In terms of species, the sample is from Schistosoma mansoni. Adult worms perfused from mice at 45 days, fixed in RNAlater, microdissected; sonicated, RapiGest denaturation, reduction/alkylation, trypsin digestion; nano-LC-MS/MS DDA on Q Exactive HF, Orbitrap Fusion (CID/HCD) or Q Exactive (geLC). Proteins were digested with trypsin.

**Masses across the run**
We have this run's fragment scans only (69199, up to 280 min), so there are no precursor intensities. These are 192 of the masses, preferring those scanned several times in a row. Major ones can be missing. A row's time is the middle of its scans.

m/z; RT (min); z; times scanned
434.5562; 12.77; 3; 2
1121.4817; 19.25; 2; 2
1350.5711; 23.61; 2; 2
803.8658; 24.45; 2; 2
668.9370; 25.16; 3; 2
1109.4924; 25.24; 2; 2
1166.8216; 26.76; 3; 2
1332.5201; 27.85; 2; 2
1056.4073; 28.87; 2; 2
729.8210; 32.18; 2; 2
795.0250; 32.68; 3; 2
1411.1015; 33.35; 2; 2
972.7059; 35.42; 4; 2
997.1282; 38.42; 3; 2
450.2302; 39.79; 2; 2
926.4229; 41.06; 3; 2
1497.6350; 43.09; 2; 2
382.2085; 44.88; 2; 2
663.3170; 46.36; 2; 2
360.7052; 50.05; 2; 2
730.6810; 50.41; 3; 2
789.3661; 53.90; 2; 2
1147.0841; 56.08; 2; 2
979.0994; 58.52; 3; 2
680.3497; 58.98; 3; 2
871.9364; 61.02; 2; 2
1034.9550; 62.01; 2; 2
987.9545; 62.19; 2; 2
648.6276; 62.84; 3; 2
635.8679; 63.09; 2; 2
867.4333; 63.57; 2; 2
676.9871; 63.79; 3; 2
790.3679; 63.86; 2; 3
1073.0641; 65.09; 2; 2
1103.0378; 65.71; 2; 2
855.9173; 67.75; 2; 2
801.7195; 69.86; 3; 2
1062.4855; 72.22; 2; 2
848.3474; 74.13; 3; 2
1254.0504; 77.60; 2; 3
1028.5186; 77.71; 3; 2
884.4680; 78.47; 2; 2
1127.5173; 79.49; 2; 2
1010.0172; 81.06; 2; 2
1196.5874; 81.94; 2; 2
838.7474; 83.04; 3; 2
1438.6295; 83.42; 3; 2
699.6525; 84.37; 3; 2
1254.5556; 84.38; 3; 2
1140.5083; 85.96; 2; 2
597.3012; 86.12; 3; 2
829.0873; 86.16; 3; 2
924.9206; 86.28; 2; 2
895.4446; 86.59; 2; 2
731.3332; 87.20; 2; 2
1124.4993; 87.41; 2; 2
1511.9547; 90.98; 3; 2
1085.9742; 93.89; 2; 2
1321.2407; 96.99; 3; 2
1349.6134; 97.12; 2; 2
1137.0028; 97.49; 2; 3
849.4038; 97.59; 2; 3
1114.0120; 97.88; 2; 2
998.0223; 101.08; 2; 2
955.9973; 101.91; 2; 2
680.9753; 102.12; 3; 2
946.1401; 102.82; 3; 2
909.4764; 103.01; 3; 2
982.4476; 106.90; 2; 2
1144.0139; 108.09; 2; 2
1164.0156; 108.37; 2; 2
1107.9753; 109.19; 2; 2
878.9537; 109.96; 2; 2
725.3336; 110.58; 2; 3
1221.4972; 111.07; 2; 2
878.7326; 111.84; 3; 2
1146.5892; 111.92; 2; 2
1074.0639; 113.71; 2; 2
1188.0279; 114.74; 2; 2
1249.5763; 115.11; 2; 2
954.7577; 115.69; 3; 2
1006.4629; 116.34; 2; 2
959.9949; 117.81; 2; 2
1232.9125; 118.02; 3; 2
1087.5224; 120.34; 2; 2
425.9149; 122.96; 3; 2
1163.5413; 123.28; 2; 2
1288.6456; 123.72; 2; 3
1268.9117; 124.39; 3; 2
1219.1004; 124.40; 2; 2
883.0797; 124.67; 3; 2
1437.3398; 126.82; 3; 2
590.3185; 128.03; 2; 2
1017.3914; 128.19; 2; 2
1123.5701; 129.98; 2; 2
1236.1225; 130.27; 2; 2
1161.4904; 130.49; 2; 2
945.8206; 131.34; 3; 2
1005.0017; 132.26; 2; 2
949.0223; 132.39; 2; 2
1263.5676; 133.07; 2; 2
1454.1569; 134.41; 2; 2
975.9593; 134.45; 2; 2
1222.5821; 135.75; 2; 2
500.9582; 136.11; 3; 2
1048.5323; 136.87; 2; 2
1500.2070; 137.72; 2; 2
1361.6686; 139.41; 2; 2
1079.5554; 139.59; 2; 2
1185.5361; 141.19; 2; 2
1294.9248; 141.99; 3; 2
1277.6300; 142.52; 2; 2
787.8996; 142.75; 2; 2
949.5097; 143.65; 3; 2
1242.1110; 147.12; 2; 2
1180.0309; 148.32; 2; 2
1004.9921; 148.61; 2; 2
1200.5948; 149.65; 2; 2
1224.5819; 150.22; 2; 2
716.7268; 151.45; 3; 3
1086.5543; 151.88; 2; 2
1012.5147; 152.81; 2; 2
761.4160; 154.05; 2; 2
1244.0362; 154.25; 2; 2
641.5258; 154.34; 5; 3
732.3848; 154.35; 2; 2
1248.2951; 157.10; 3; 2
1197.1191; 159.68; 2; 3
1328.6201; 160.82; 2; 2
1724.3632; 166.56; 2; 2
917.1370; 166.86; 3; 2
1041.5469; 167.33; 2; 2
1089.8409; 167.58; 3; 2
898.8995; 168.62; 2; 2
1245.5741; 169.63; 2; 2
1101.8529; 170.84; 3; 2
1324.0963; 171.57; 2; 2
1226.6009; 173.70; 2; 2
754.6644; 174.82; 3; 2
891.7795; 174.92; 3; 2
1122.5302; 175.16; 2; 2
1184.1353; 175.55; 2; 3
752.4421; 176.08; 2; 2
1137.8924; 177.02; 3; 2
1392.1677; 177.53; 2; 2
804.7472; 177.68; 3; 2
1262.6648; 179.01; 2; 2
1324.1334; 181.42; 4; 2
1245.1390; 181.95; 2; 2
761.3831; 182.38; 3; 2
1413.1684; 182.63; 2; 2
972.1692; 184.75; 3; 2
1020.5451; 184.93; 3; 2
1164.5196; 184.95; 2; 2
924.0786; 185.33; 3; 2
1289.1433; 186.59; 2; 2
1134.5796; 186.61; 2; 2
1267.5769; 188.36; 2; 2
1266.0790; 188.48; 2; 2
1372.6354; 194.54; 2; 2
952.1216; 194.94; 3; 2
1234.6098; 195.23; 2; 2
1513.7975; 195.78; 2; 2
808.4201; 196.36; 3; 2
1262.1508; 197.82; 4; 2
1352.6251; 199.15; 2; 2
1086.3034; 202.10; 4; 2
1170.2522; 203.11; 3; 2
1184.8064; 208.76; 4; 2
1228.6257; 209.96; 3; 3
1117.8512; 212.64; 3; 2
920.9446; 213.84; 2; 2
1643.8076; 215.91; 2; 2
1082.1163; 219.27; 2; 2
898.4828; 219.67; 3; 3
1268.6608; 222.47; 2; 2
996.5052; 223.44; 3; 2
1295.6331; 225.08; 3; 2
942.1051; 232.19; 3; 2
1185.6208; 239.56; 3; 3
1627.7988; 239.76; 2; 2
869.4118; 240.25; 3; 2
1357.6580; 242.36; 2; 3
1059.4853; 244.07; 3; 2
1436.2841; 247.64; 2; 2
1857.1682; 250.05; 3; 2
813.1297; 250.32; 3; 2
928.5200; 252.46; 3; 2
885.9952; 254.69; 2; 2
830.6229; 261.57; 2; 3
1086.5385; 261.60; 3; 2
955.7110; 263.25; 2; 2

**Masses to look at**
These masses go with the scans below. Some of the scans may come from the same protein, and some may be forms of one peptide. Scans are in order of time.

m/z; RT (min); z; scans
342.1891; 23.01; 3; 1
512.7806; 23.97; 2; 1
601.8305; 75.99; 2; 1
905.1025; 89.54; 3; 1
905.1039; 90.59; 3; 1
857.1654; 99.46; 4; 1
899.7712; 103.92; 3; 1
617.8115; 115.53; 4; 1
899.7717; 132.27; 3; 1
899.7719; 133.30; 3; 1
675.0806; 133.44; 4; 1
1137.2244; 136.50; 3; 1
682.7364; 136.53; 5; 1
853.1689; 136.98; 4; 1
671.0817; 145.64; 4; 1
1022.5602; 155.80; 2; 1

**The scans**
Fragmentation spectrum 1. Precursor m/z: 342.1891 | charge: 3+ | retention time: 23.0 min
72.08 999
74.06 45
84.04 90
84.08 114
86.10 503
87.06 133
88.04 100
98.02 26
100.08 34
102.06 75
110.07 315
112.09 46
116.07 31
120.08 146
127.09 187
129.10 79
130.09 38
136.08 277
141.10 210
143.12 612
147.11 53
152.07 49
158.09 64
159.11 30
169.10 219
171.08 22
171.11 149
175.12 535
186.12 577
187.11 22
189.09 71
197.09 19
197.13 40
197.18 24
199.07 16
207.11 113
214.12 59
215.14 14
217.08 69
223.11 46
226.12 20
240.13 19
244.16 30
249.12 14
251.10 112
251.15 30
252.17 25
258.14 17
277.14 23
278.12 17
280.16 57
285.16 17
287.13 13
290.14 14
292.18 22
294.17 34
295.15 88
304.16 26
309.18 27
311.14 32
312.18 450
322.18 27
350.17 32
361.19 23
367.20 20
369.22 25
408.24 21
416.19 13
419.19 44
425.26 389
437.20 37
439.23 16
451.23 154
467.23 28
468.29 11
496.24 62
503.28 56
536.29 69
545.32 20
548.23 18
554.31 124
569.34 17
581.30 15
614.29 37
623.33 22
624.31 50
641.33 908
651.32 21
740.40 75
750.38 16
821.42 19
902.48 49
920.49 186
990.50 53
Interpreted peaks: 175.12 = y(1), 312.18 = y(2), 425.26 = y(3), 554.31 = y(4), 641.33 = y(5), 740.40 = y(6), 214.12 = b(2), 285.16 = b(3), 158.09 = y(1)-NH3, 294.17 = y(2)-H2O, 295.15 = y(2)-NH3, 408.24 = y(3)-NH3, 536.29 = y(4)-H2O, 623.33 = y(5)-H2O, 624.31 = y(5)-NH3, 197.09 = b(2)-NH3, 367.20 = b(4)-NH3, 87.06 = a(1), 186.12 = a(2), 143.12 = internal VA-CO, 159.11 = internal VS-CO, 169.10 = internal VS-H2O, 171.11 = internal VA, 187.11 = internal VS, 189.09 = internal SE-CO, 199.07 = internal SE-H2O, 217.08 = internal SE, 240.13 = internal AVS-H2O, 251.15 = internal IH, 258.14 = internal AVS, 467.23 = internal SEIH, 72.08 = Imm-V, 84.04 = Imm-E-H2O, 86.10 = Imm-L/I, 102.06 = Imm-E, 110.07 = Imm-H, 112.09 = Imm-R-NH3
Likeliest peptide: NVAVSEIHR
Confidence in the match: secure
Source protein: Elongation factor 1-alpha (G4VAD2)

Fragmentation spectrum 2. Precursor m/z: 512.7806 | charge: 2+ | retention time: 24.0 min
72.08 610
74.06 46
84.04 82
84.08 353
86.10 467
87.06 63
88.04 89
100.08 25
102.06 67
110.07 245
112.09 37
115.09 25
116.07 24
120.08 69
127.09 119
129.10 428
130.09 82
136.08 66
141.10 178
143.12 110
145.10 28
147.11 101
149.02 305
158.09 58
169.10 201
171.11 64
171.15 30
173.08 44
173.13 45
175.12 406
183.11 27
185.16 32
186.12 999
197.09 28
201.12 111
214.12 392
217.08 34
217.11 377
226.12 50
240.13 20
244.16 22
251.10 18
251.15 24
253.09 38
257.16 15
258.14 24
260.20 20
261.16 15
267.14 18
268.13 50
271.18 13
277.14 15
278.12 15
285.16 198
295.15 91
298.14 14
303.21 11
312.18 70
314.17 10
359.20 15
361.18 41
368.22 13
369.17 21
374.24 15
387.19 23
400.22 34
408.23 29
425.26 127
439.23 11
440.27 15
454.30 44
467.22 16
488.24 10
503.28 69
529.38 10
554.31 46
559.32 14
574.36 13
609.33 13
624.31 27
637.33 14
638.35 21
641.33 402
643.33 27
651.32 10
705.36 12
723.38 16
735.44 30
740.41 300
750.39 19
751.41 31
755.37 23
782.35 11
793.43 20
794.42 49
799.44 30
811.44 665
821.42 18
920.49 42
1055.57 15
The same neutral mass as scan 1, at another charge. The peaks in common include scan 1's b(2), b(3), y(1), y(2), y(3), y(4), y(5) and y(6).
Interpreted peaks: 175.12 = y(1), 312.18 = y(2), 425.26 = y(3), 554.31 = y(4), 641.33 = y(5), 740.41 = y(6), 811.44 = y(7), 214.12 = b(2), 285.16 = b(3), 158.09 = y(1)-NH3, 295.15 = y(2)-NH3, 408.23 = y(3)-NH3, 624.31 = y(5)-NH3, 723.38 = y(6)-NH3, 793.43 = y(7)-H2O, 794.42 = y(7)-NH3, 197.09 = b(2)-NH3, 267.14 = b(3)-H2O, 268.13 = b(3)-NH3, 87.06 = a(1), 186.12 = a(2), 257.16 = a(3), 143.12 = internal VA-CO, 171.11 = internal VA, 217.08 = internal SE, 240.13 = internal AVS-H2O, 251.15 = internal IH, 258.14 = internal AVS, 387.19 = internal AVSE, 467.22 = internal SEIH, 72.08 = Imm-V, 84.04 = Imm-E-H2O, 86.10 = Imm-L/I, 102.06 = Imm-E, 110.07 = Imm-H, 112.09 = Imm-R-NH3
Likeliest peptide: NVAVSEIHR
Confidence in the match: secure
Source protein: Elongation factor 1-alpha (G4VAD2)

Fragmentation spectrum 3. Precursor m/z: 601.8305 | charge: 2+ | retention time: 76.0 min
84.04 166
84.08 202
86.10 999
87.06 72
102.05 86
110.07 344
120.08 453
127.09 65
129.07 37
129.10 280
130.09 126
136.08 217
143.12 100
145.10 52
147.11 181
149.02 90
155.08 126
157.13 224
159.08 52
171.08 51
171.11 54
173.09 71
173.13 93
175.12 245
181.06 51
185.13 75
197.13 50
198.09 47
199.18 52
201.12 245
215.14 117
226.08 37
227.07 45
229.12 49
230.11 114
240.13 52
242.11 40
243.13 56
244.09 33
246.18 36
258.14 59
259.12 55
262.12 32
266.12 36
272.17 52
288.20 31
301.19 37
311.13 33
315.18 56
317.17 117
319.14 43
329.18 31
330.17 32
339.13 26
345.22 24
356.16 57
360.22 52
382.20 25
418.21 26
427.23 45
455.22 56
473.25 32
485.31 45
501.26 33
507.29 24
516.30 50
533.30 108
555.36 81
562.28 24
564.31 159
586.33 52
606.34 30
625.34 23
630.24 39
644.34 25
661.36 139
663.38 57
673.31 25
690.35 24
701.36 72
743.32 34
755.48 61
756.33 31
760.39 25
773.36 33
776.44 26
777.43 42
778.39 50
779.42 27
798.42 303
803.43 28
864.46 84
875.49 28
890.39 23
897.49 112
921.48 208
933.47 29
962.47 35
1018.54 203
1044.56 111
Interpreted peaks: 147.11 = y(1), 246.18 = y(2), 360.22 = y(3), 507.29 = y(4), 564.31 = y(5), 663.38 = y(6), 777.43 = y(7), 864.46 = y(8), 921.48 = y(9), 1018.54 = y(10), 185.13 = b(2), 129.10 = y(1)-H2O, 130.09 = y(1)-NH3, 760.39 = y(7)-NH3, 501.26 = y(10)-NH3²⁺, 157.13 = a(2), 242.11 = internal PGS, 319.14 = internal GFN, 356.16 = internal PGSN, 418.21 = internal NVGF, 455.22 = internal PGSNV, 84.08 = Imm-K-NH3, 86.10 = Imm-L/I, 87.06 = Imm-N, 120.08 = Imm-F
Likeliest peptide: ALPGSNVGFNVK
Confidence in the match: secure
Source protein: Elongation factor 1-alpha (G4VAD2)

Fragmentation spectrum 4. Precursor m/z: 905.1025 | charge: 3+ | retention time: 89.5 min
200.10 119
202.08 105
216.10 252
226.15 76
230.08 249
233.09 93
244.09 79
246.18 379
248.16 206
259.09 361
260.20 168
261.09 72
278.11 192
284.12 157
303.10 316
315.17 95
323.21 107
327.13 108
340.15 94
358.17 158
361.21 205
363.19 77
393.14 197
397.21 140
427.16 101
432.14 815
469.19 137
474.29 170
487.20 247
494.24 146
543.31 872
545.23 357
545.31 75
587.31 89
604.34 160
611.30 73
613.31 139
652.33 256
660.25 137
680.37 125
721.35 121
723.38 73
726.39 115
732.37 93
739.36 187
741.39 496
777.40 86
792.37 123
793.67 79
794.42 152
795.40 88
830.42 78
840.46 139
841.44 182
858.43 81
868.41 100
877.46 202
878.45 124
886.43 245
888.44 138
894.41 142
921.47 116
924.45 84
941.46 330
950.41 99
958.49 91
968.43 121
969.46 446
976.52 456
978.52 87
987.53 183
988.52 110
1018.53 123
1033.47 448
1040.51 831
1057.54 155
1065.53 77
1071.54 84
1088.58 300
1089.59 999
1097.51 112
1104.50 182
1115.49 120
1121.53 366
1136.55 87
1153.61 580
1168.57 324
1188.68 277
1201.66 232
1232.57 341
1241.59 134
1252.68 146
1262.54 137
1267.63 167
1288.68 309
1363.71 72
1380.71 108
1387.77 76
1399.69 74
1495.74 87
Interpreted peaks: 260.20 = y(2), 543.31 = y(5), 680.37 = y(6), 794.42 = y(7), 941.46 = y(8), 1040.51 = y(9), 1153.61 = y(10), 1252.68 = y(11), 1380.71 = y(12), 726.39 = y(13)²⁺, 230.08 = b(2), 327.13 = b(3), 968.43 = b(9), 1115.49 = b(10), 1262.54 = b(11), 777.40 = y(7)-NH3, 877.46 = y(8)-CH4SO, 976.52 = y(9)-CH4SO, 1188.68 = y(11)-CH4SO, 1363.71 = y(12)-NH3, 1387.77 = y(13)-CH4SO, 1136.55 = y(20)-H2O²⁺, 950.41 = b(9)-H2O, 1097.51 = b(10)-H2O, 202.08 = a(2), 284.12 = internal PGE, 323.21 = internal PPK, 397.21 = internal PGEI, 652.33 = internal PPKEAE
Likeliest peptide: NDPPKEAESFM[Oxidation]AQVIVM[Oxidation]NHPGEIK
Confidence in the match: secure
Source protein: Elongation factor 1-alpha (G4VAD2)

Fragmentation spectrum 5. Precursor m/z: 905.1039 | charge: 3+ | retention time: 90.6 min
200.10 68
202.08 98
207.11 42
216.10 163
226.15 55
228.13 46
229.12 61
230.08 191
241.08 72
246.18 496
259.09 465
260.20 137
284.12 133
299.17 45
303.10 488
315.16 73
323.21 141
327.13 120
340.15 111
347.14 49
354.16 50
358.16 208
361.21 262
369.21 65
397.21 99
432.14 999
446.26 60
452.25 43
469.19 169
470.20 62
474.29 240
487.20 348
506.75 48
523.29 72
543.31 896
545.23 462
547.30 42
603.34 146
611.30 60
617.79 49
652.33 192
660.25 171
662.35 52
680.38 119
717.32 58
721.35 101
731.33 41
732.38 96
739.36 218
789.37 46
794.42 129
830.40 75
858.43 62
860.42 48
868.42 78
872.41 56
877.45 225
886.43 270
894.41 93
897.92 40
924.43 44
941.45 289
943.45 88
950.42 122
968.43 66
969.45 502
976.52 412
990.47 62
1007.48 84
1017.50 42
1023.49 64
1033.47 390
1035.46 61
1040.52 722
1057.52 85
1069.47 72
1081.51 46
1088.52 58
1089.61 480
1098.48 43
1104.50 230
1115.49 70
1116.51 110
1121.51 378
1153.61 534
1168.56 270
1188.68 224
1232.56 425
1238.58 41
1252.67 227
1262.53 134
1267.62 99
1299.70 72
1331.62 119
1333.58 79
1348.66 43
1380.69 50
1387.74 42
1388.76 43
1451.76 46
Same precursor as scan 4. The peaks in common include that scan's y(2), y(5), y(6), y(7), y(8), y(9), y(10) and y(11).
Interpreted peaks: 260.20 = y(2), 446.26 = y(4), 543.31 = y(5), 680.38 = y(6), 794.42 = y(7), 941.45 = y(8), 1040.52 = y(9), 1153.61 = y(10), 1252.67 = y(11), 1451.76 = y(13), 1081.51 = y(19)²⁺, 230.08 = b(2), 327.13 = b(3), 968.43 = b(9), 1115.49 = b(10), 1262.53 = b(11), 1333.58 = b(12), 731.33 = b(13)²⁺, 662.35 = y(6)-H2O, 877.45 = y(8)-CH4SO, 924.43 = y(8)-NH3, 976.52 = y(9)-CH4SO, 1023.49 = y(9)-NH3, 1089.61 = y(10)-CH4SO, 950.42 = b(9)-H2O, 1098.48 = b(10)-NH3, 202.08 = a(2), 284.12 = internal PGE, 299.17 = internal AQV, 323.21 = internal PPK, 347.14 = internal M[Oxidation]AQ, 397.21 = internal PGEI, 523.29 = internal PPKEA, 652.33 = internal PPKEAE
Likeliest peptide: NDPPKEAESFM[Oxidation]AQVIVM[Oxidation]NHPGEIK
Confidence in the match: secure
Source protein: Elongation factor 1-alpha (G4VAD2)

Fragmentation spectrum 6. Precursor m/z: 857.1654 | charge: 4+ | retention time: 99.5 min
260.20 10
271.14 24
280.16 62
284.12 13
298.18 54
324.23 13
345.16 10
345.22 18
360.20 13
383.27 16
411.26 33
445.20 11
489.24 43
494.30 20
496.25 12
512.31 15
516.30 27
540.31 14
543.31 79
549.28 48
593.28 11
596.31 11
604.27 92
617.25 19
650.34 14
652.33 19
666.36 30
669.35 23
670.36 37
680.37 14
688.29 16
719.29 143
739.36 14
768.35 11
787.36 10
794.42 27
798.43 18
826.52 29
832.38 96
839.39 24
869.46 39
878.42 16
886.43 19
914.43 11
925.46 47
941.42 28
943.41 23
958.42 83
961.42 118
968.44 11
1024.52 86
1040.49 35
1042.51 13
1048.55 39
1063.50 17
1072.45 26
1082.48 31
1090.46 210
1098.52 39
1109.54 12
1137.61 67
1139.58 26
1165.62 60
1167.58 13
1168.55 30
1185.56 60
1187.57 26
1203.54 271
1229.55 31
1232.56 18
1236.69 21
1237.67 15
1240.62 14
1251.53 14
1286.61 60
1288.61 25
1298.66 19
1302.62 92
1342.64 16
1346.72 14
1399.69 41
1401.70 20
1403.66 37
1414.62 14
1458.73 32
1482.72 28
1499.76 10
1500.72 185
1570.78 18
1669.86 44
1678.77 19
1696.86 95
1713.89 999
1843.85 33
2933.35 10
Relative to scan 5, the neutral mass is about 712.34 Da heavier. Recurring here: scan 5's y(2), y(5), y(6) and y(7).
Interpreted peaks: 260.20 = y(2), 543.31 = y(5), 680.37 = y(6), 794.42 = y(7), 925.46 = y(8), 1024.52 = y(9), 1137.61 = y(10), 1236.69 = y(11), 271.14 = b(3), 958.42 = b(10), 1843.85 = b(18), 1346.72 = y(12)-H2O, 1678.77 = b(17)-H2O
Likeliest peptide: GNVAGDSKNDPPKEAESFM[Oxidation]AQVIVMNHPGEIK
Confidence in the match: probable
Source protein: Elongation factor 1-alpha (G4VAD2)
Probable second peptide in the scan: ITPTVIEEIDDENAR [z=2] - 360.20 = y(3), 489.24 = y(4), 512.31 = b(5), 604.27 = y(5), 719.29 = y(6), 832.38 = y(7), 961.42 = y(8), 1090.46 = y(9), 1203.54 = y(10), 1302.62 = y(11), 1403.66 = y(12), 1500.72 = y(13)

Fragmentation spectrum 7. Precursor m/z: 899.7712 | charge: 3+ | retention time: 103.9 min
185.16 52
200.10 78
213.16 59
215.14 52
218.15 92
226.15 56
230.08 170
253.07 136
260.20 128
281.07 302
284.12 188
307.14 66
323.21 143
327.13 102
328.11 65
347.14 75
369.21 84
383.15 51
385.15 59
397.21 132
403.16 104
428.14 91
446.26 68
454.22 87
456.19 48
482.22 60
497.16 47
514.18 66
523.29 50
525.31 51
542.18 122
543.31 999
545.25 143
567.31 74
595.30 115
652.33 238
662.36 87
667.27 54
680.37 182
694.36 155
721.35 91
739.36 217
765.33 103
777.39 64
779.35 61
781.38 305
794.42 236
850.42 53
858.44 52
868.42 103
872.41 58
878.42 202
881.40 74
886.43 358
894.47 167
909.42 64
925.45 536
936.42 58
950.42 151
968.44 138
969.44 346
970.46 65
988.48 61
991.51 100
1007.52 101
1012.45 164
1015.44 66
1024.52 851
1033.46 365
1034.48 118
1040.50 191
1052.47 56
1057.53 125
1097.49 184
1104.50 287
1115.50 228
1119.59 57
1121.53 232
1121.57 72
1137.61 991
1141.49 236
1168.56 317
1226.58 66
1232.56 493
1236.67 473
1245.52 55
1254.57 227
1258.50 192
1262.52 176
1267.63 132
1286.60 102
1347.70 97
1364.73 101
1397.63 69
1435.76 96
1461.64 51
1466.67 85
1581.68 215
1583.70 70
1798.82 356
Relative to scan 4, this peptide measures about 15.99 Da lighter. The peaks in common include that scan's b(3), b(9), b(10), b(11), y(2), y(5), y(6) and y(7). Shifted by that mass: that scan's y(8) to 925.45, y(9) to 1024.52, y(10) to 1137.61, y(11) to 1236.67, y(12) to 1364.73.
Interpreted peaks: 260.20 = y(2), 446.26 = y(4), 543.31 = y(5), 680.37 = y(6), 794.42 = y(7), 925.45 = y(8), 1024.52 = y(9), 1137.61 = y(10), 1236.67 = y(11), 1364.73 = y(12), 1435.76 = y(13), 230.08 = b(2), 327.13 = b(3), 881.40 = b(8), 968.44 = b(9), 1115.50 = b(10), 1262.52 = b(11), 1461.64 = b(13), 525.31 = y(5)-H2O, 662.36 = y(6)-H2O, 777.39 = y(7)-NH3, 454.22 = y(8)-H2O²⁺, 1119.59 = y(10)-H2O, 1347.70 = y(12)-NH3, 950.42 = b(9)-H2O, 1097.49 = b(10)-H2O, 1245.52 = b(11)-NH3, 1397.63 = b(13)-CH4SO, 878.42 = b(16)-NH3²⁺, 185.16 = internal VI-CO, 200.10 = internal AQ, 213.16 = internal VI, 226.15 = internal PK, 284.12 = internal PGE, 323.21 = internal PPK, 347.14 = internal M[Oxidation]AQ, 397.21 = internal PGEI, 482.22 = internal VMNH, 523.29 = internal PPKEA, 652.33 = internal PPKEAE
Likeliest peptide: NDPPKEAESFM[Oxidation]AQVIVMNHPGEIK
Confidence in the match: secure
Source protein: Elongation factor 1-alpha (G4VAD2)

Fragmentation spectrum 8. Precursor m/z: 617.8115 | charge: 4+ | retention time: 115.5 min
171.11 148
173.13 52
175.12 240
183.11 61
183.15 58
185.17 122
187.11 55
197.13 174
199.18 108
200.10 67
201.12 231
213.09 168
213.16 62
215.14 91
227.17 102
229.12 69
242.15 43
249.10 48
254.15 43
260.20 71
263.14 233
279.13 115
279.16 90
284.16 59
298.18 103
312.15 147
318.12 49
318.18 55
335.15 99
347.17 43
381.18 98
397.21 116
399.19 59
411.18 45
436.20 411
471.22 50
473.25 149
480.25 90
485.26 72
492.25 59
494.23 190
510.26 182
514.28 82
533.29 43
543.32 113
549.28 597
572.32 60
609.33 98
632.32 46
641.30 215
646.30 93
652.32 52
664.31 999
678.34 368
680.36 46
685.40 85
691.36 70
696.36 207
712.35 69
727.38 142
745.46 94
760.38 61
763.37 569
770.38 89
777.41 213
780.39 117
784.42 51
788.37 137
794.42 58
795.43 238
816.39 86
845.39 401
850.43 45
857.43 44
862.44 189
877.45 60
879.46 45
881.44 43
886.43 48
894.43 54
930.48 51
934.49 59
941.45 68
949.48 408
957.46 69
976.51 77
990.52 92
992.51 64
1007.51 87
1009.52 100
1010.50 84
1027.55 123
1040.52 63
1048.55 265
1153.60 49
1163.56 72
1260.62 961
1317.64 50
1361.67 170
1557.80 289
Against scan 7, the neutral mass is about 229.07 Da lighter. Recurring here: scan 7's y(2), y(5), y(6) and y(7). Shifted by that mass: that scan's b(8) to 652.32 (b(6) here), b(10) to 886.43 (b(8) here).
Interpreted peaks: 260.20 = y(2), 543.32 = y(5), 680.36 = y(6), 794.42 = y(7), 941.45 = y(8), 471.22 = y(8)²⁺, 1040.52 = y(9), 1153.60 = y(10), 652.32 = b(6), 886.43 = b(8), 877.45 = y(8)-CH4SO
Likeliest peptide: PPKEAESFMAQVIVM[Oxidation]NHPGEIK
Confidence in the match: favoured
Lower-ranked matches: PPKEAESFMAQVIVMNHP[Oxidation]GEIK [outside chance]
The peaks do not settle the modification site.
Source protein: Elongation factor 1-alpha (G4VAD2), if the peptide is right

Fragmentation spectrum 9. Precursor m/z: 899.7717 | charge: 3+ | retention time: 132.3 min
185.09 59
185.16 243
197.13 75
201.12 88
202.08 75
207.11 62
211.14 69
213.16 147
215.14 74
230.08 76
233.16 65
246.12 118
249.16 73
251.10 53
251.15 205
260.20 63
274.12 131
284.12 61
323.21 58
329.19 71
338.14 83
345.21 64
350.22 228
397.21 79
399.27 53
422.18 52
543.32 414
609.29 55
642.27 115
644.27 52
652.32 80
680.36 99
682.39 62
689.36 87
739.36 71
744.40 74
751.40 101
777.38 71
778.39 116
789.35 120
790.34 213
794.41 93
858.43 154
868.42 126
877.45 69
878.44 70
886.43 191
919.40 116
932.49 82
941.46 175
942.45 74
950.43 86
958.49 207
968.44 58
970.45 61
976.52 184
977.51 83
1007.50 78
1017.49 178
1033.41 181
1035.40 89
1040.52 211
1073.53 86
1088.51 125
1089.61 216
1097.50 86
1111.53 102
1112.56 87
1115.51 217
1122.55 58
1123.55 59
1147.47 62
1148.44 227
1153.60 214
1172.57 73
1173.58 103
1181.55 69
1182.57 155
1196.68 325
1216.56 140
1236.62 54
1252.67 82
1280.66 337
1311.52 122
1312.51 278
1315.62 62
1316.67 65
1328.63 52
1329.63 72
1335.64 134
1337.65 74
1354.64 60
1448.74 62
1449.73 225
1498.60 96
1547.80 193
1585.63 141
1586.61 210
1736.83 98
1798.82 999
The same precursor as scan 7, but 28 min later. A modification may sit on another residue here, which would move the fragments between the two sites. Recurring here: scan 7's b(2), b(9), b(10), y(2), y(5) and y(7).
Interpreted peaks: 260.20 = y(2), 543.32 = y(5), 794.41 = y(7), 941.46 = y(8), 1040.52 = y(9), 1153.60 = y(10), 1252.67 = y(11), 1073.53 = y(19)²⁺, 230.08 = b(2), 968.44 = b(9), 1115.51 = b(10), 777.38 = y(7)-NH3, 877.45 = y(8)-CH4SO, 976.52 = y(9)-CH4SO, 1089.61 = y(10)-CH4SO, 950.43 = b(9)-H2O, 1097.50 = b(10)-H2O, 202.08 = a(2), 878.44 = parent-CH4SO³⁺
Likeliest peptide: NDPPKEAESFMAQVIVM[Oxidation]NHPGEIK
Confidence in the match: probable
Source protein: Elongation factor 1-alpha (G4VAD2)

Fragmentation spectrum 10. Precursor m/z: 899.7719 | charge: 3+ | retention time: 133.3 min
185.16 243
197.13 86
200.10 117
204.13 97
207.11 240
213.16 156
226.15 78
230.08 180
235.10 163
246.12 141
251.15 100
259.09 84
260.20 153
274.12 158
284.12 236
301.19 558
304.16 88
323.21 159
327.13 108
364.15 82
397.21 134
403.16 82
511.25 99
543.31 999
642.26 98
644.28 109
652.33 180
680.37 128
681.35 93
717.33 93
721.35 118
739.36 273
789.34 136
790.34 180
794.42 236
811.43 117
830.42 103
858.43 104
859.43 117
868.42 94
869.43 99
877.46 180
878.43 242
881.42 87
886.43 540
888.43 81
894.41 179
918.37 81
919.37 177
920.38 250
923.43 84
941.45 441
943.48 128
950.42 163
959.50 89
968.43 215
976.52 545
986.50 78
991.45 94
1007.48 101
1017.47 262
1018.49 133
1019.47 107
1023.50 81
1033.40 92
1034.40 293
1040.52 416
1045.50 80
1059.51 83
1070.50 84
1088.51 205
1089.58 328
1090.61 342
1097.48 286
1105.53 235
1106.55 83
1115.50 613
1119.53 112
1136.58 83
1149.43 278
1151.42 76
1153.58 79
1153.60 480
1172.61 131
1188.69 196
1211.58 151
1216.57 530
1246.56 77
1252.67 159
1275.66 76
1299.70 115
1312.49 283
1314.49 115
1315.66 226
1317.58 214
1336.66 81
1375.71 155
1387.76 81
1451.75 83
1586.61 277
The same precursor as scan 9. The peaks in common include that scan's b(10), y(2), y(5), y(7), y(8), y(9), y(10) and y(11).
Interpreted peaks: 260.20 = y(2), 543.31 = y(5), 680.37 = y(6), 794.42 = y(7), 941.45 = y(8), 1040.52 = y(9), 1153.60 = y(10), 1252.67 = y(11), 230.08 = b(2), 327.13 = b(3), 968.43 = b(9), 1115.50 = b(10), 1317.58 = b(12), 877.46 = y(8)-CH4SO, 976.52 = y(9)-CH4SO, 1023.50 = y(9)-NH3, 1136.58 = y(10)-NH3, 950.42 = b(9)-H2O, 1097.48 = b(10)-H2O, 284.12 = internal PGE, 323.21 = internal PPK, 364.15 = internal ESF, 397.21 = internal PGEI, 652.33 = internal PPKEAE
Likeliest peptide: NDPPKEAESFMAQVIVM[Oxidation]NHPGEIK
Confidence in the match: secure
Source protein: Elongation factor 1-alpha (G4VAD2)

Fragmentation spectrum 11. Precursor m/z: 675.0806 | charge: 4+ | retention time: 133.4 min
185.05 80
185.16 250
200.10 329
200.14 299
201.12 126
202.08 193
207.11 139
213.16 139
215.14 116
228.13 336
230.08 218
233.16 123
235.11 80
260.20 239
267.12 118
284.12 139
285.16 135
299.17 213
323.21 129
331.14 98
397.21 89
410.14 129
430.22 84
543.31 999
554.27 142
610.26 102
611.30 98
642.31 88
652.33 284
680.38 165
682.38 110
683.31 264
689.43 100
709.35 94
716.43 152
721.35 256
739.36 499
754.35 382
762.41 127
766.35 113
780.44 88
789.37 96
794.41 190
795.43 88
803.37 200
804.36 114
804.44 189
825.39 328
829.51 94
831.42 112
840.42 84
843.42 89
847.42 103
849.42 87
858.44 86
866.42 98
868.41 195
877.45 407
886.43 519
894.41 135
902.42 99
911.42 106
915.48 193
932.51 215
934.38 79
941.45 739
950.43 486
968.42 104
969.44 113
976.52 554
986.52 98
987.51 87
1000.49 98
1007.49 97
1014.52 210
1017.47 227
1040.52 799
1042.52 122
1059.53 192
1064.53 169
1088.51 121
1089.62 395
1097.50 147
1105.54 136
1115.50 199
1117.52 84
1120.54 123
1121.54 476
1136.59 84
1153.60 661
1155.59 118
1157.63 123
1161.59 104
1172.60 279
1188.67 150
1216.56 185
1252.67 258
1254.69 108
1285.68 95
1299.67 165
Same neutral mass as scan 9, at another charge. Recurring here: scan 9's b(10), y(2), y(5), y(7), y(8), y(9), y(10) and y(11).
Interpreted peaks: 260.20 = y(2), 543.31 = y(5), 680.38 = y(6), 794.41 = y(7), 941.45 = y(8), 1040.52 = y(9), 1153.60 = y(10), 1252.67 = y(11), 230.08 = b(2), 968.42 = b(9), 1115.50 = b(10), 877.45 = y(8)-CH4SO, 976.52 = y(9)-CH4SO, 1136.59 = y(10)-NH3, 1188.67 = y(11)-CH4SO, 1000.49 = y(18)-NH3²⁺, 950.43 = b(9)-H2O, 1097.50 = b(10)-H2O, 1117.52 = b(20)-H2O²⁺, 202.08 = a(2), 284.12 = internal PGE, 299.17 = internal AQV, 323.21 = internal PPK, 331.14 = internal MAQ, 397.21 = internal PGEI, 642.31 = internal PKEAES, 652.33 = internal PPKEAE
Likeliest peptide: NDPPKEAESFMAQVIVM[Oxidation]NHPGEIK
Confidence in the match: probable
Source protein: Elongation factor 1-alpha (G4VAD2)

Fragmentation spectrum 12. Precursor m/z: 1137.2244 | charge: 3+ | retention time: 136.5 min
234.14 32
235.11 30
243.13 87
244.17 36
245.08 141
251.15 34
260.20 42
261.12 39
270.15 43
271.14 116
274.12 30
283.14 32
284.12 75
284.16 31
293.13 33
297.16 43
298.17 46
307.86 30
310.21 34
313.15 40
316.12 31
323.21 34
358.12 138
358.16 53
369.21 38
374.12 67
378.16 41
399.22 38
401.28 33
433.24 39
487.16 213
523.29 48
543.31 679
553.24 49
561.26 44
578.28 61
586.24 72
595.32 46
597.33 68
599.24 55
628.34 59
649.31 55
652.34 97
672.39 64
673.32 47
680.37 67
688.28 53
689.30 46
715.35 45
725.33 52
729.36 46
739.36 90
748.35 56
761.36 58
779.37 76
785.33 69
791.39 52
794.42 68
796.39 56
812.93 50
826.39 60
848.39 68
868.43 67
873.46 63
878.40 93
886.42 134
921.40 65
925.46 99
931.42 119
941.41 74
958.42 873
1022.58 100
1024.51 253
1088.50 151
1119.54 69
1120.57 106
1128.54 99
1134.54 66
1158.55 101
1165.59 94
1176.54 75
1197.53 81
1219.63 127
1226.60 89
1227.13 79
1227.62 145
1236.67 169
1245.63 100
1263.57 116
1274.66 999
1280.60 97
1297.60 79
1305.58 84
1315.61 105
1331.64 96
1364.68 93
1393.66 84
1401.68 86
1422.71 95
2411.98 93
Relative to scan 6, the neutral mass is about 15.98 Da lighter. Recurring here: that scan's b(10), y(2), y(5), y(6), y(7), y(8), y(9) and y(11).
Interpreted peaks: 260.20 = y(2), 543.31 = y(5), 680.37 = y(6), 794.42 = y(7), 925.46 = y(8), 1024.51 = y(9), 1236.67 = y(11), 1226.60 = y(22)²⁺, 271.14 = b(3), 729.36 = b(8), 958.42 = b(10), 1280.60 = b(13), 1120.57 = y(10)-NH3, 1219.63 = y(11)-NH3, 941.41 = b(10)-NH3, 1263.57 = b(13)-NH3, 284.12 = internal PGE
Likeliest peptide: GNVAGDSKNDPPKEAESFMAQVIVMNHPGEIK
Confidence in the match: probable
Source protein: Elongation factor 1-alpha (G4VAD2)

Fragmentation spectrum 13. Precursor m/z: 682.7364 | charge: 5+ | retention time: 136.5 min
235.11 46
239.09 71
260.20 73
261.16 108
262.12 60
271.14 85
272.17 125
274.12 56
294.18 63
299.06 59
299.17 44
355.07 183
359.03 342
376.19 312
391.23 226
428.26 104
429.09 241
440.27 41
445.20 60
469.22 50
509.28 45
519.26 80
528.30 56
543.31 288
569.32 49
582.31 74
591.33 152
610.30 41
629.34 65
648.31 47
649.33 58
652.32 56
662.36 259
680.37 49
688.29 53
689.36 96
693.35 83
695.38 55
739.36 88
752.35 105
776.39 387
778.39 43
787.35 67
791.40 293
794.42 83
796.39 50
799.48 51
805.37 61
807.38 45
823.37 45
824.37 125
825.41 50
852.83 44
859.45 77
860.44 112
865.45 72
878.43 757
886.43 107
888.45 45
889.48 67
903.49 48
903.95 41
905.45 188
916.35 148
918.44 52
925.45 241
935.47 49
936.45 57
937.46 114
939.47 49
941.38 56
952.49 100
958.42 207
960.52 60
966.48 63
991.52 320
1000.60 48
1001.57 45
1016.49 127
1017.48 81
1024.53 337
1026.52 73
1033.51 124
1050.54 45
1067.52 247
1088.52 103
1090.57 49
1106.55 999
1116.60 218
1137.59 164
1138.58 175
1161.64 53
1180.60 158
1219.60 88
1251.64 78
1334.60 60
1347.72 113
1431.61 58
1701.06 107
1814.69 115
Same neutral mass as scan 12, at another charge and at about the same time. The peaks in common include that scan's b(3), b(10), y(2), y(5), y(6), y(7), y(8) and y(9).
Interpreted peaks: 260.20 = y(2), 543.31 = y(5), 680.37 = y(6), 794.42 = y(7), 925.45 = y(8), 1024.53 = y(9), 1137.59 = y(10), 271.14 = b(3), 958.42 = b(10), 805.37 = b(16)²⁺, 1088.52 = b(31)³⁺, 428.26 = y(4)-H2O, 662.36 = y(6)-H2O, 776.39 = y(7)-H2O, 1347.72 = y(12)-NH3, 941.38 = b(10)-NH3, 299.17 = internal AQV, 445.20 = internal DSKN, 652.32 = internal PPKEAE
Likeliest peptide: GNVAGDSKNDPPKEAESFMAQVIVMNHPGEIK
Confidence in the match: probable
Source protein: Elongation factor 1-alpha (G4VAD2)

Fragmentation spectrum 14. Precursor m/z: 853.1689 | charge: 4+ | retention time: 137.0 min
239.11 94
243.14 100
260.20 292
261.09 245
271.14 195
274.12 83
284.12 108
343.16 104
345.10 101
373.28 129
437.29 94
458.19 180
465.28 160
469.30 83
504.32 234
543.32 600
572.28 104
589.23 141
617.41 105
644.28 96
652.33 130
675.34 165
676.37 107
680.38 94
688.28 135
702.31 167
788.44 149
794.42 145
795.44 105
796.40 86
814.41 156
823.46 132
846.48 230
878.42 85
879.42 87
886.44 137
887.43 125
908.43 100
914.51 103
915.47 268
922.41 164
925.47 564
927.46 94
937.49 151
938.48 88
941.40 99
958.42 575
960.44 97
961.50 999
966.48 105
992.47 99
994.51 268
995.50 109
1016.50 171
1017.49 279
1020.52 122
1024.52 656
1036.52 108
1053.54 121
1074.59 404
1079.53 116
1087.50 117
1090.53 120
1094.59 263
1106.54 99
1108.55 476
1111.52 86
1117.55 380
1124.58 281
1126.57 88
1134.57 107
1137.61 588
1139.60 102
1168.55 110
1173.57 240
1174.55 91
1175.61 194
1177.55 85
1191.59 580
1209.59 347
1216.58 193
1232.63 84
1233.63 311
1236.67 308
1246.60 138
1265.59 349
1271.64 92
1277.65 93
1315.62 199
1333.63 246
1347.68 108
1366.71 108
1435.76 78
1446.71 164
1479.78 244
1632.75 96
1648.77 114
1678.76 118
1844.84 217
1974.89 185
Same neutral mass as scan 13, in a different charge state and at about the same time. Recurring here: that scan's b(10), y(2), y(5), y(6), y(7), y(8), y(9) and y(10).
Interpreted peaks: 260.20 = y(2), 543.32 = y(5), 680.38 = y(6), 794.42 = y(7), 925.47 = y(8), 1024.52 = y(9), 1137.61 = y(10), 1236.67 = y(11), 1435.76 = y(13), 271.14 = b(3), 958.42 = b(10), 922.41 = b(18)²⁺, 1974.89 = b(19), 1087.50 = b(21)²⁺, 908.43 = y(8)-NH3, 992.47 = y(18)-NH3²⁺, 941.40 = b(10)-NH3, 1678.76 = b(17)-H2O, 284.12 = internal PGE, 343.16 = internal VAGD, 652.33 = internal PPKEAE
Likeliest peptide: GNVAGDSKNDPPKEAESFMAQVIVMNHPGEIK
Confidence in the match: probable
Source protein: Elongation factor 1-alpha (G4VAD2)

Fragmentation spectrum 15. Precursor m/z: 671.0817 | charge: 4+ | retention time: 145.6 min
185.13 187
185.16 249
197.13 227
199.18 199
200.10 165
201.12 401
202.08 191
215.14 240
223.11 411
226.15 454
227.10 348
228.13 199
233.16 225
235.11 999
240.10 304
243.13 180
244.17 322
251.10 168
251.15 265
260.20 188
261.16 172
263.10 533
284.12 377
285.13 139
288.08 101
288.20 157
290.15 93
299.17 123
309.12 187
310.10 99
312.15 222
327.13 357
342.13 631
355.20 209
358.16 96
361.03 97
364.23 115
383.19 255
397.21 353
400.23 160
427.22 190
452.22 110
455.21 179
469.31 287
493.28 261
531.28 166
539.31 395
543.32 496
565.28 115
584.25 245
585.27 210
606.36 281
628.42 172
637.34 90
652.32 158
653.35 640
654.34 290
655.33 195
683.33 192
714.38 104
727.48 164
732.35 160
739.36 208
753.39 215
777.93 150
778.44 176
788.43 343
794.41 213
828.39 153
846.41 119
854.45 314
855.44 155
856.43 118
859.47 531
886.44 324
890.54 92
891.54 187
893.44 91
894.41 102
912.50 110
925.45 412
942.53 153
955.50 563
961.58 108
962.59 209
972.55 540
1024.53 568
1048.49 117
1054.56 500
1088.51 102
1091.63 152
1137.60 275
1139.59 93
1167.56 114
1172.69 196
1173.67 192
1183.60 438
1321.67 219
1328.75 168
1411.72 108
Relative to scan 7, the neutral mass is about 15.99 Da lighter. The peaks in common include that scan's b(3), y(2), y(5), y(7), y(8), y(9) and y(10).
Interpreted peaks: 260.20 = y(2), 543.32 = y(5), 794.41 = y(7), 925.45 = y(8), 1024.53 = y(9), 1137.60 = y(10), 753.39 = y(20)³⁺, 856.43 = y(23)³⁺, 327.13 = b(3), 309.12 = b(3)-H2O, 310.10 = b(3)-NH3, 202.08 = a(2)
Likeliest peptide: NDPPKEAESFMAQVIVMNHPGEIK
Confidence in the match: probable
Source protein: Elongation factor 1-alpha (G4VAD2)

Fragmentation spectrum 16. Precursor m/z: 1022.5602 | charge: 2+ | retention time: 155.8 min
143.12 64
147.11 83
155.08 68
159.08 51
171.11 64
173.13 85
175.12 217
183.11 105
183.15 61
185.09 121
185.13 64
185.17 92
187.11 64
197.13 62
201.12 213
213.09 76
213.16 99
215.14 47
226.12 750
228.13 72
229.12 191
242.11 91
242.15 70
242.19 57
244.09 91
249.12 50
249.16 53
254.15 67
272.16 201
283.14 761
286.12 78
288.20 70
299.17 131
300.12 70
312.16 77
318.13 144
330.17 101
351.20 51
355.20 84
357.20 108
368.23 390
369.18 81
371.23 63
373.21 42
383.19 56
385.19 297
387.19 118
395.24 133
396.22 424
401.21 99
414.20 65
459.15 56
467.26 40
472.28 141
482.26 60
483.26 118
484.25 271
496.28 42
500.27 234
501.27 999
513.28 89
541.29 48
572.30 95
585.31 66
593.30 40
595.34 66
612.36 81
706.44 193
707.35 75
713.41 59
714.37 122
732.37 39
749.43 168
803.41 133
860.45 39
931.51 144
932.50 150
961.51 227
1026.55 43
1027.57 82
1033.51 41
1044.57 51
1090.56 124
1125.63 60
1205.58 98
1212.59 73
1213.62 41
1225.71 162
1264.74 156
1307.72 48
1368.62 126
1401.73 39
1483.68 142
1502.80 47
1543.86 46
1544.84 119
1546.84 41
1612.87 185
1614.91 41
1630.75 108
Interpreted peaks: 501.27 = y(5), 572.30 = y(6), 1544.84 = y(15), 229.12 = b(2), 330.17 = b(3), 387.19 = b(4), 500.27 = b(5), 1026.55 = b(10), 1125.63 = b(11), 1543.86 = b(15), 483.26 = y(5)-H2O, 803.41 = y(8)-NH3, 312.16 = b(3)-H2O, 369.18 = b(4)-H2O, 482.26 = b(5)-H2O, 595.34 = b(6)-H2O, 1307.72 = b(13)-H2O, 961.51 = b(19)-NH3²⁺, 201.12 = a(2), 472.28 = a(5), 254.15 = internal TGI-H2O, 272.16 = internal TGI, 283.14 = internal PQG, 286.12 = internal PGM, 299.17 = internal QGL, 385.19 = internal PGMV, 396.22 = internal PQGL, 401.21 = internal ETGI, 585.31 = internal PGMVVT
Likeliest peptide: VETGIIKPGMVVTFAPQGLS
Confidence in the match: probable
Source protein: Elongation factor 1-alpha (G4VAD2)

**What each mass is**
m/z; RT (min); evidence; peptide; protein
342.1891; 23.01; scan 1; NVAVSEIHR; Elongation factor 1-alpha (G4VAD2)
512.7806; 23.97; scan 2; NVAVSEIHR; Elongation factor 1-alpha (G4VAD2)
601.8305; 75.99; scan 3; ALPGSNVGFNVK; Elongation factor 1-alpha (G4VAD2)
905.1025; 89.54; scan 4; NDPPKEAESFM[Oxidation]AQVIVM[Oxidation]NHPGEIK; Elongation factor 1-alpha (G4VAD2)
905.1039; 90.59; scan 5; NDPPKEAESFM[Oxidation]AQVIVM[Oxidation]NHPGEIK; Elongation factor 1-alpha (G4VAD2)
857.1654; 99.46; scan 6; GNVAGDSKNDPPKEAESFM[Oxidation]AQVIVMNHPGEIK; Elongation factor 1-alpha (G4VAD2)
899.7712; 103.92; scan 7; NDPPKEAESFM[Oxidation]AQVIVMNHPGEIK; Elongation factor 1-alpha (G4VAD2)
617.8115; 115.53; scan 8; PPKEAESFMAQVIVM[Oxidation]NHPGEIK (uncertain); Elongation factor 1-alpha (G4VAD2), if the peptide is right
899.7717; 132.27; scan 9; NDPPKEAESFMAQVIVM[Oxidation]NHPGEIK; Elongation factor 1-alpha (G4VAD2)
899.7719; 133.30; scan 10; NDPPKEAESFMAQVIVM[Oxidation]NHPGEIK; Elongation factor 1-alpha (G4VAD2)
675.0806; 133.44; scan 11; NDPPKEAESFMAQVIVM[Oxidation]NHPGEIK; Elongation factor 1-alpha (G4VAD2)
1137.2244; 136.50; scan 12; GNVAGDSKNDPPKEAESFMAQVIVMNHPGEIK; Elongation factor 1-alpha (G4VAD2)
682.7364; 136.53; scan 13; GNVAGDSKNDPPKEAESFMAQVIVMNHPGEIK; Elongation factor 1-alpha (G4VAD2)
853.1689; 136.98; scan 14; GNVAGDSKNDPPKEAESFMAQVIVMNHPGEIK; Elongation factor 1-alpha (G4VAD2)
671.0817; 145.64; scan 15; NDPPKEAESFMAQVIVMNHPGEIK; Elongation factor 1-alpha (G4VAD2)
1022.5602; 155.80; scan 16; VETGIIKPGMVVTFAPQGLS; Elongation factor 1-alpha (G4VAD2)

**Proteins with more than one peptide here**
- Scans 1, 2, 3, 4, 5, 6, 7, 9, 10, 11, 12, 13, 14, 15 and 16: 5 peptides of Elongation factor 1-alpha (G4VAD2). These scans cover residues 271-290 and 306-358 of its 465 residues. Scan 8 may belong here too.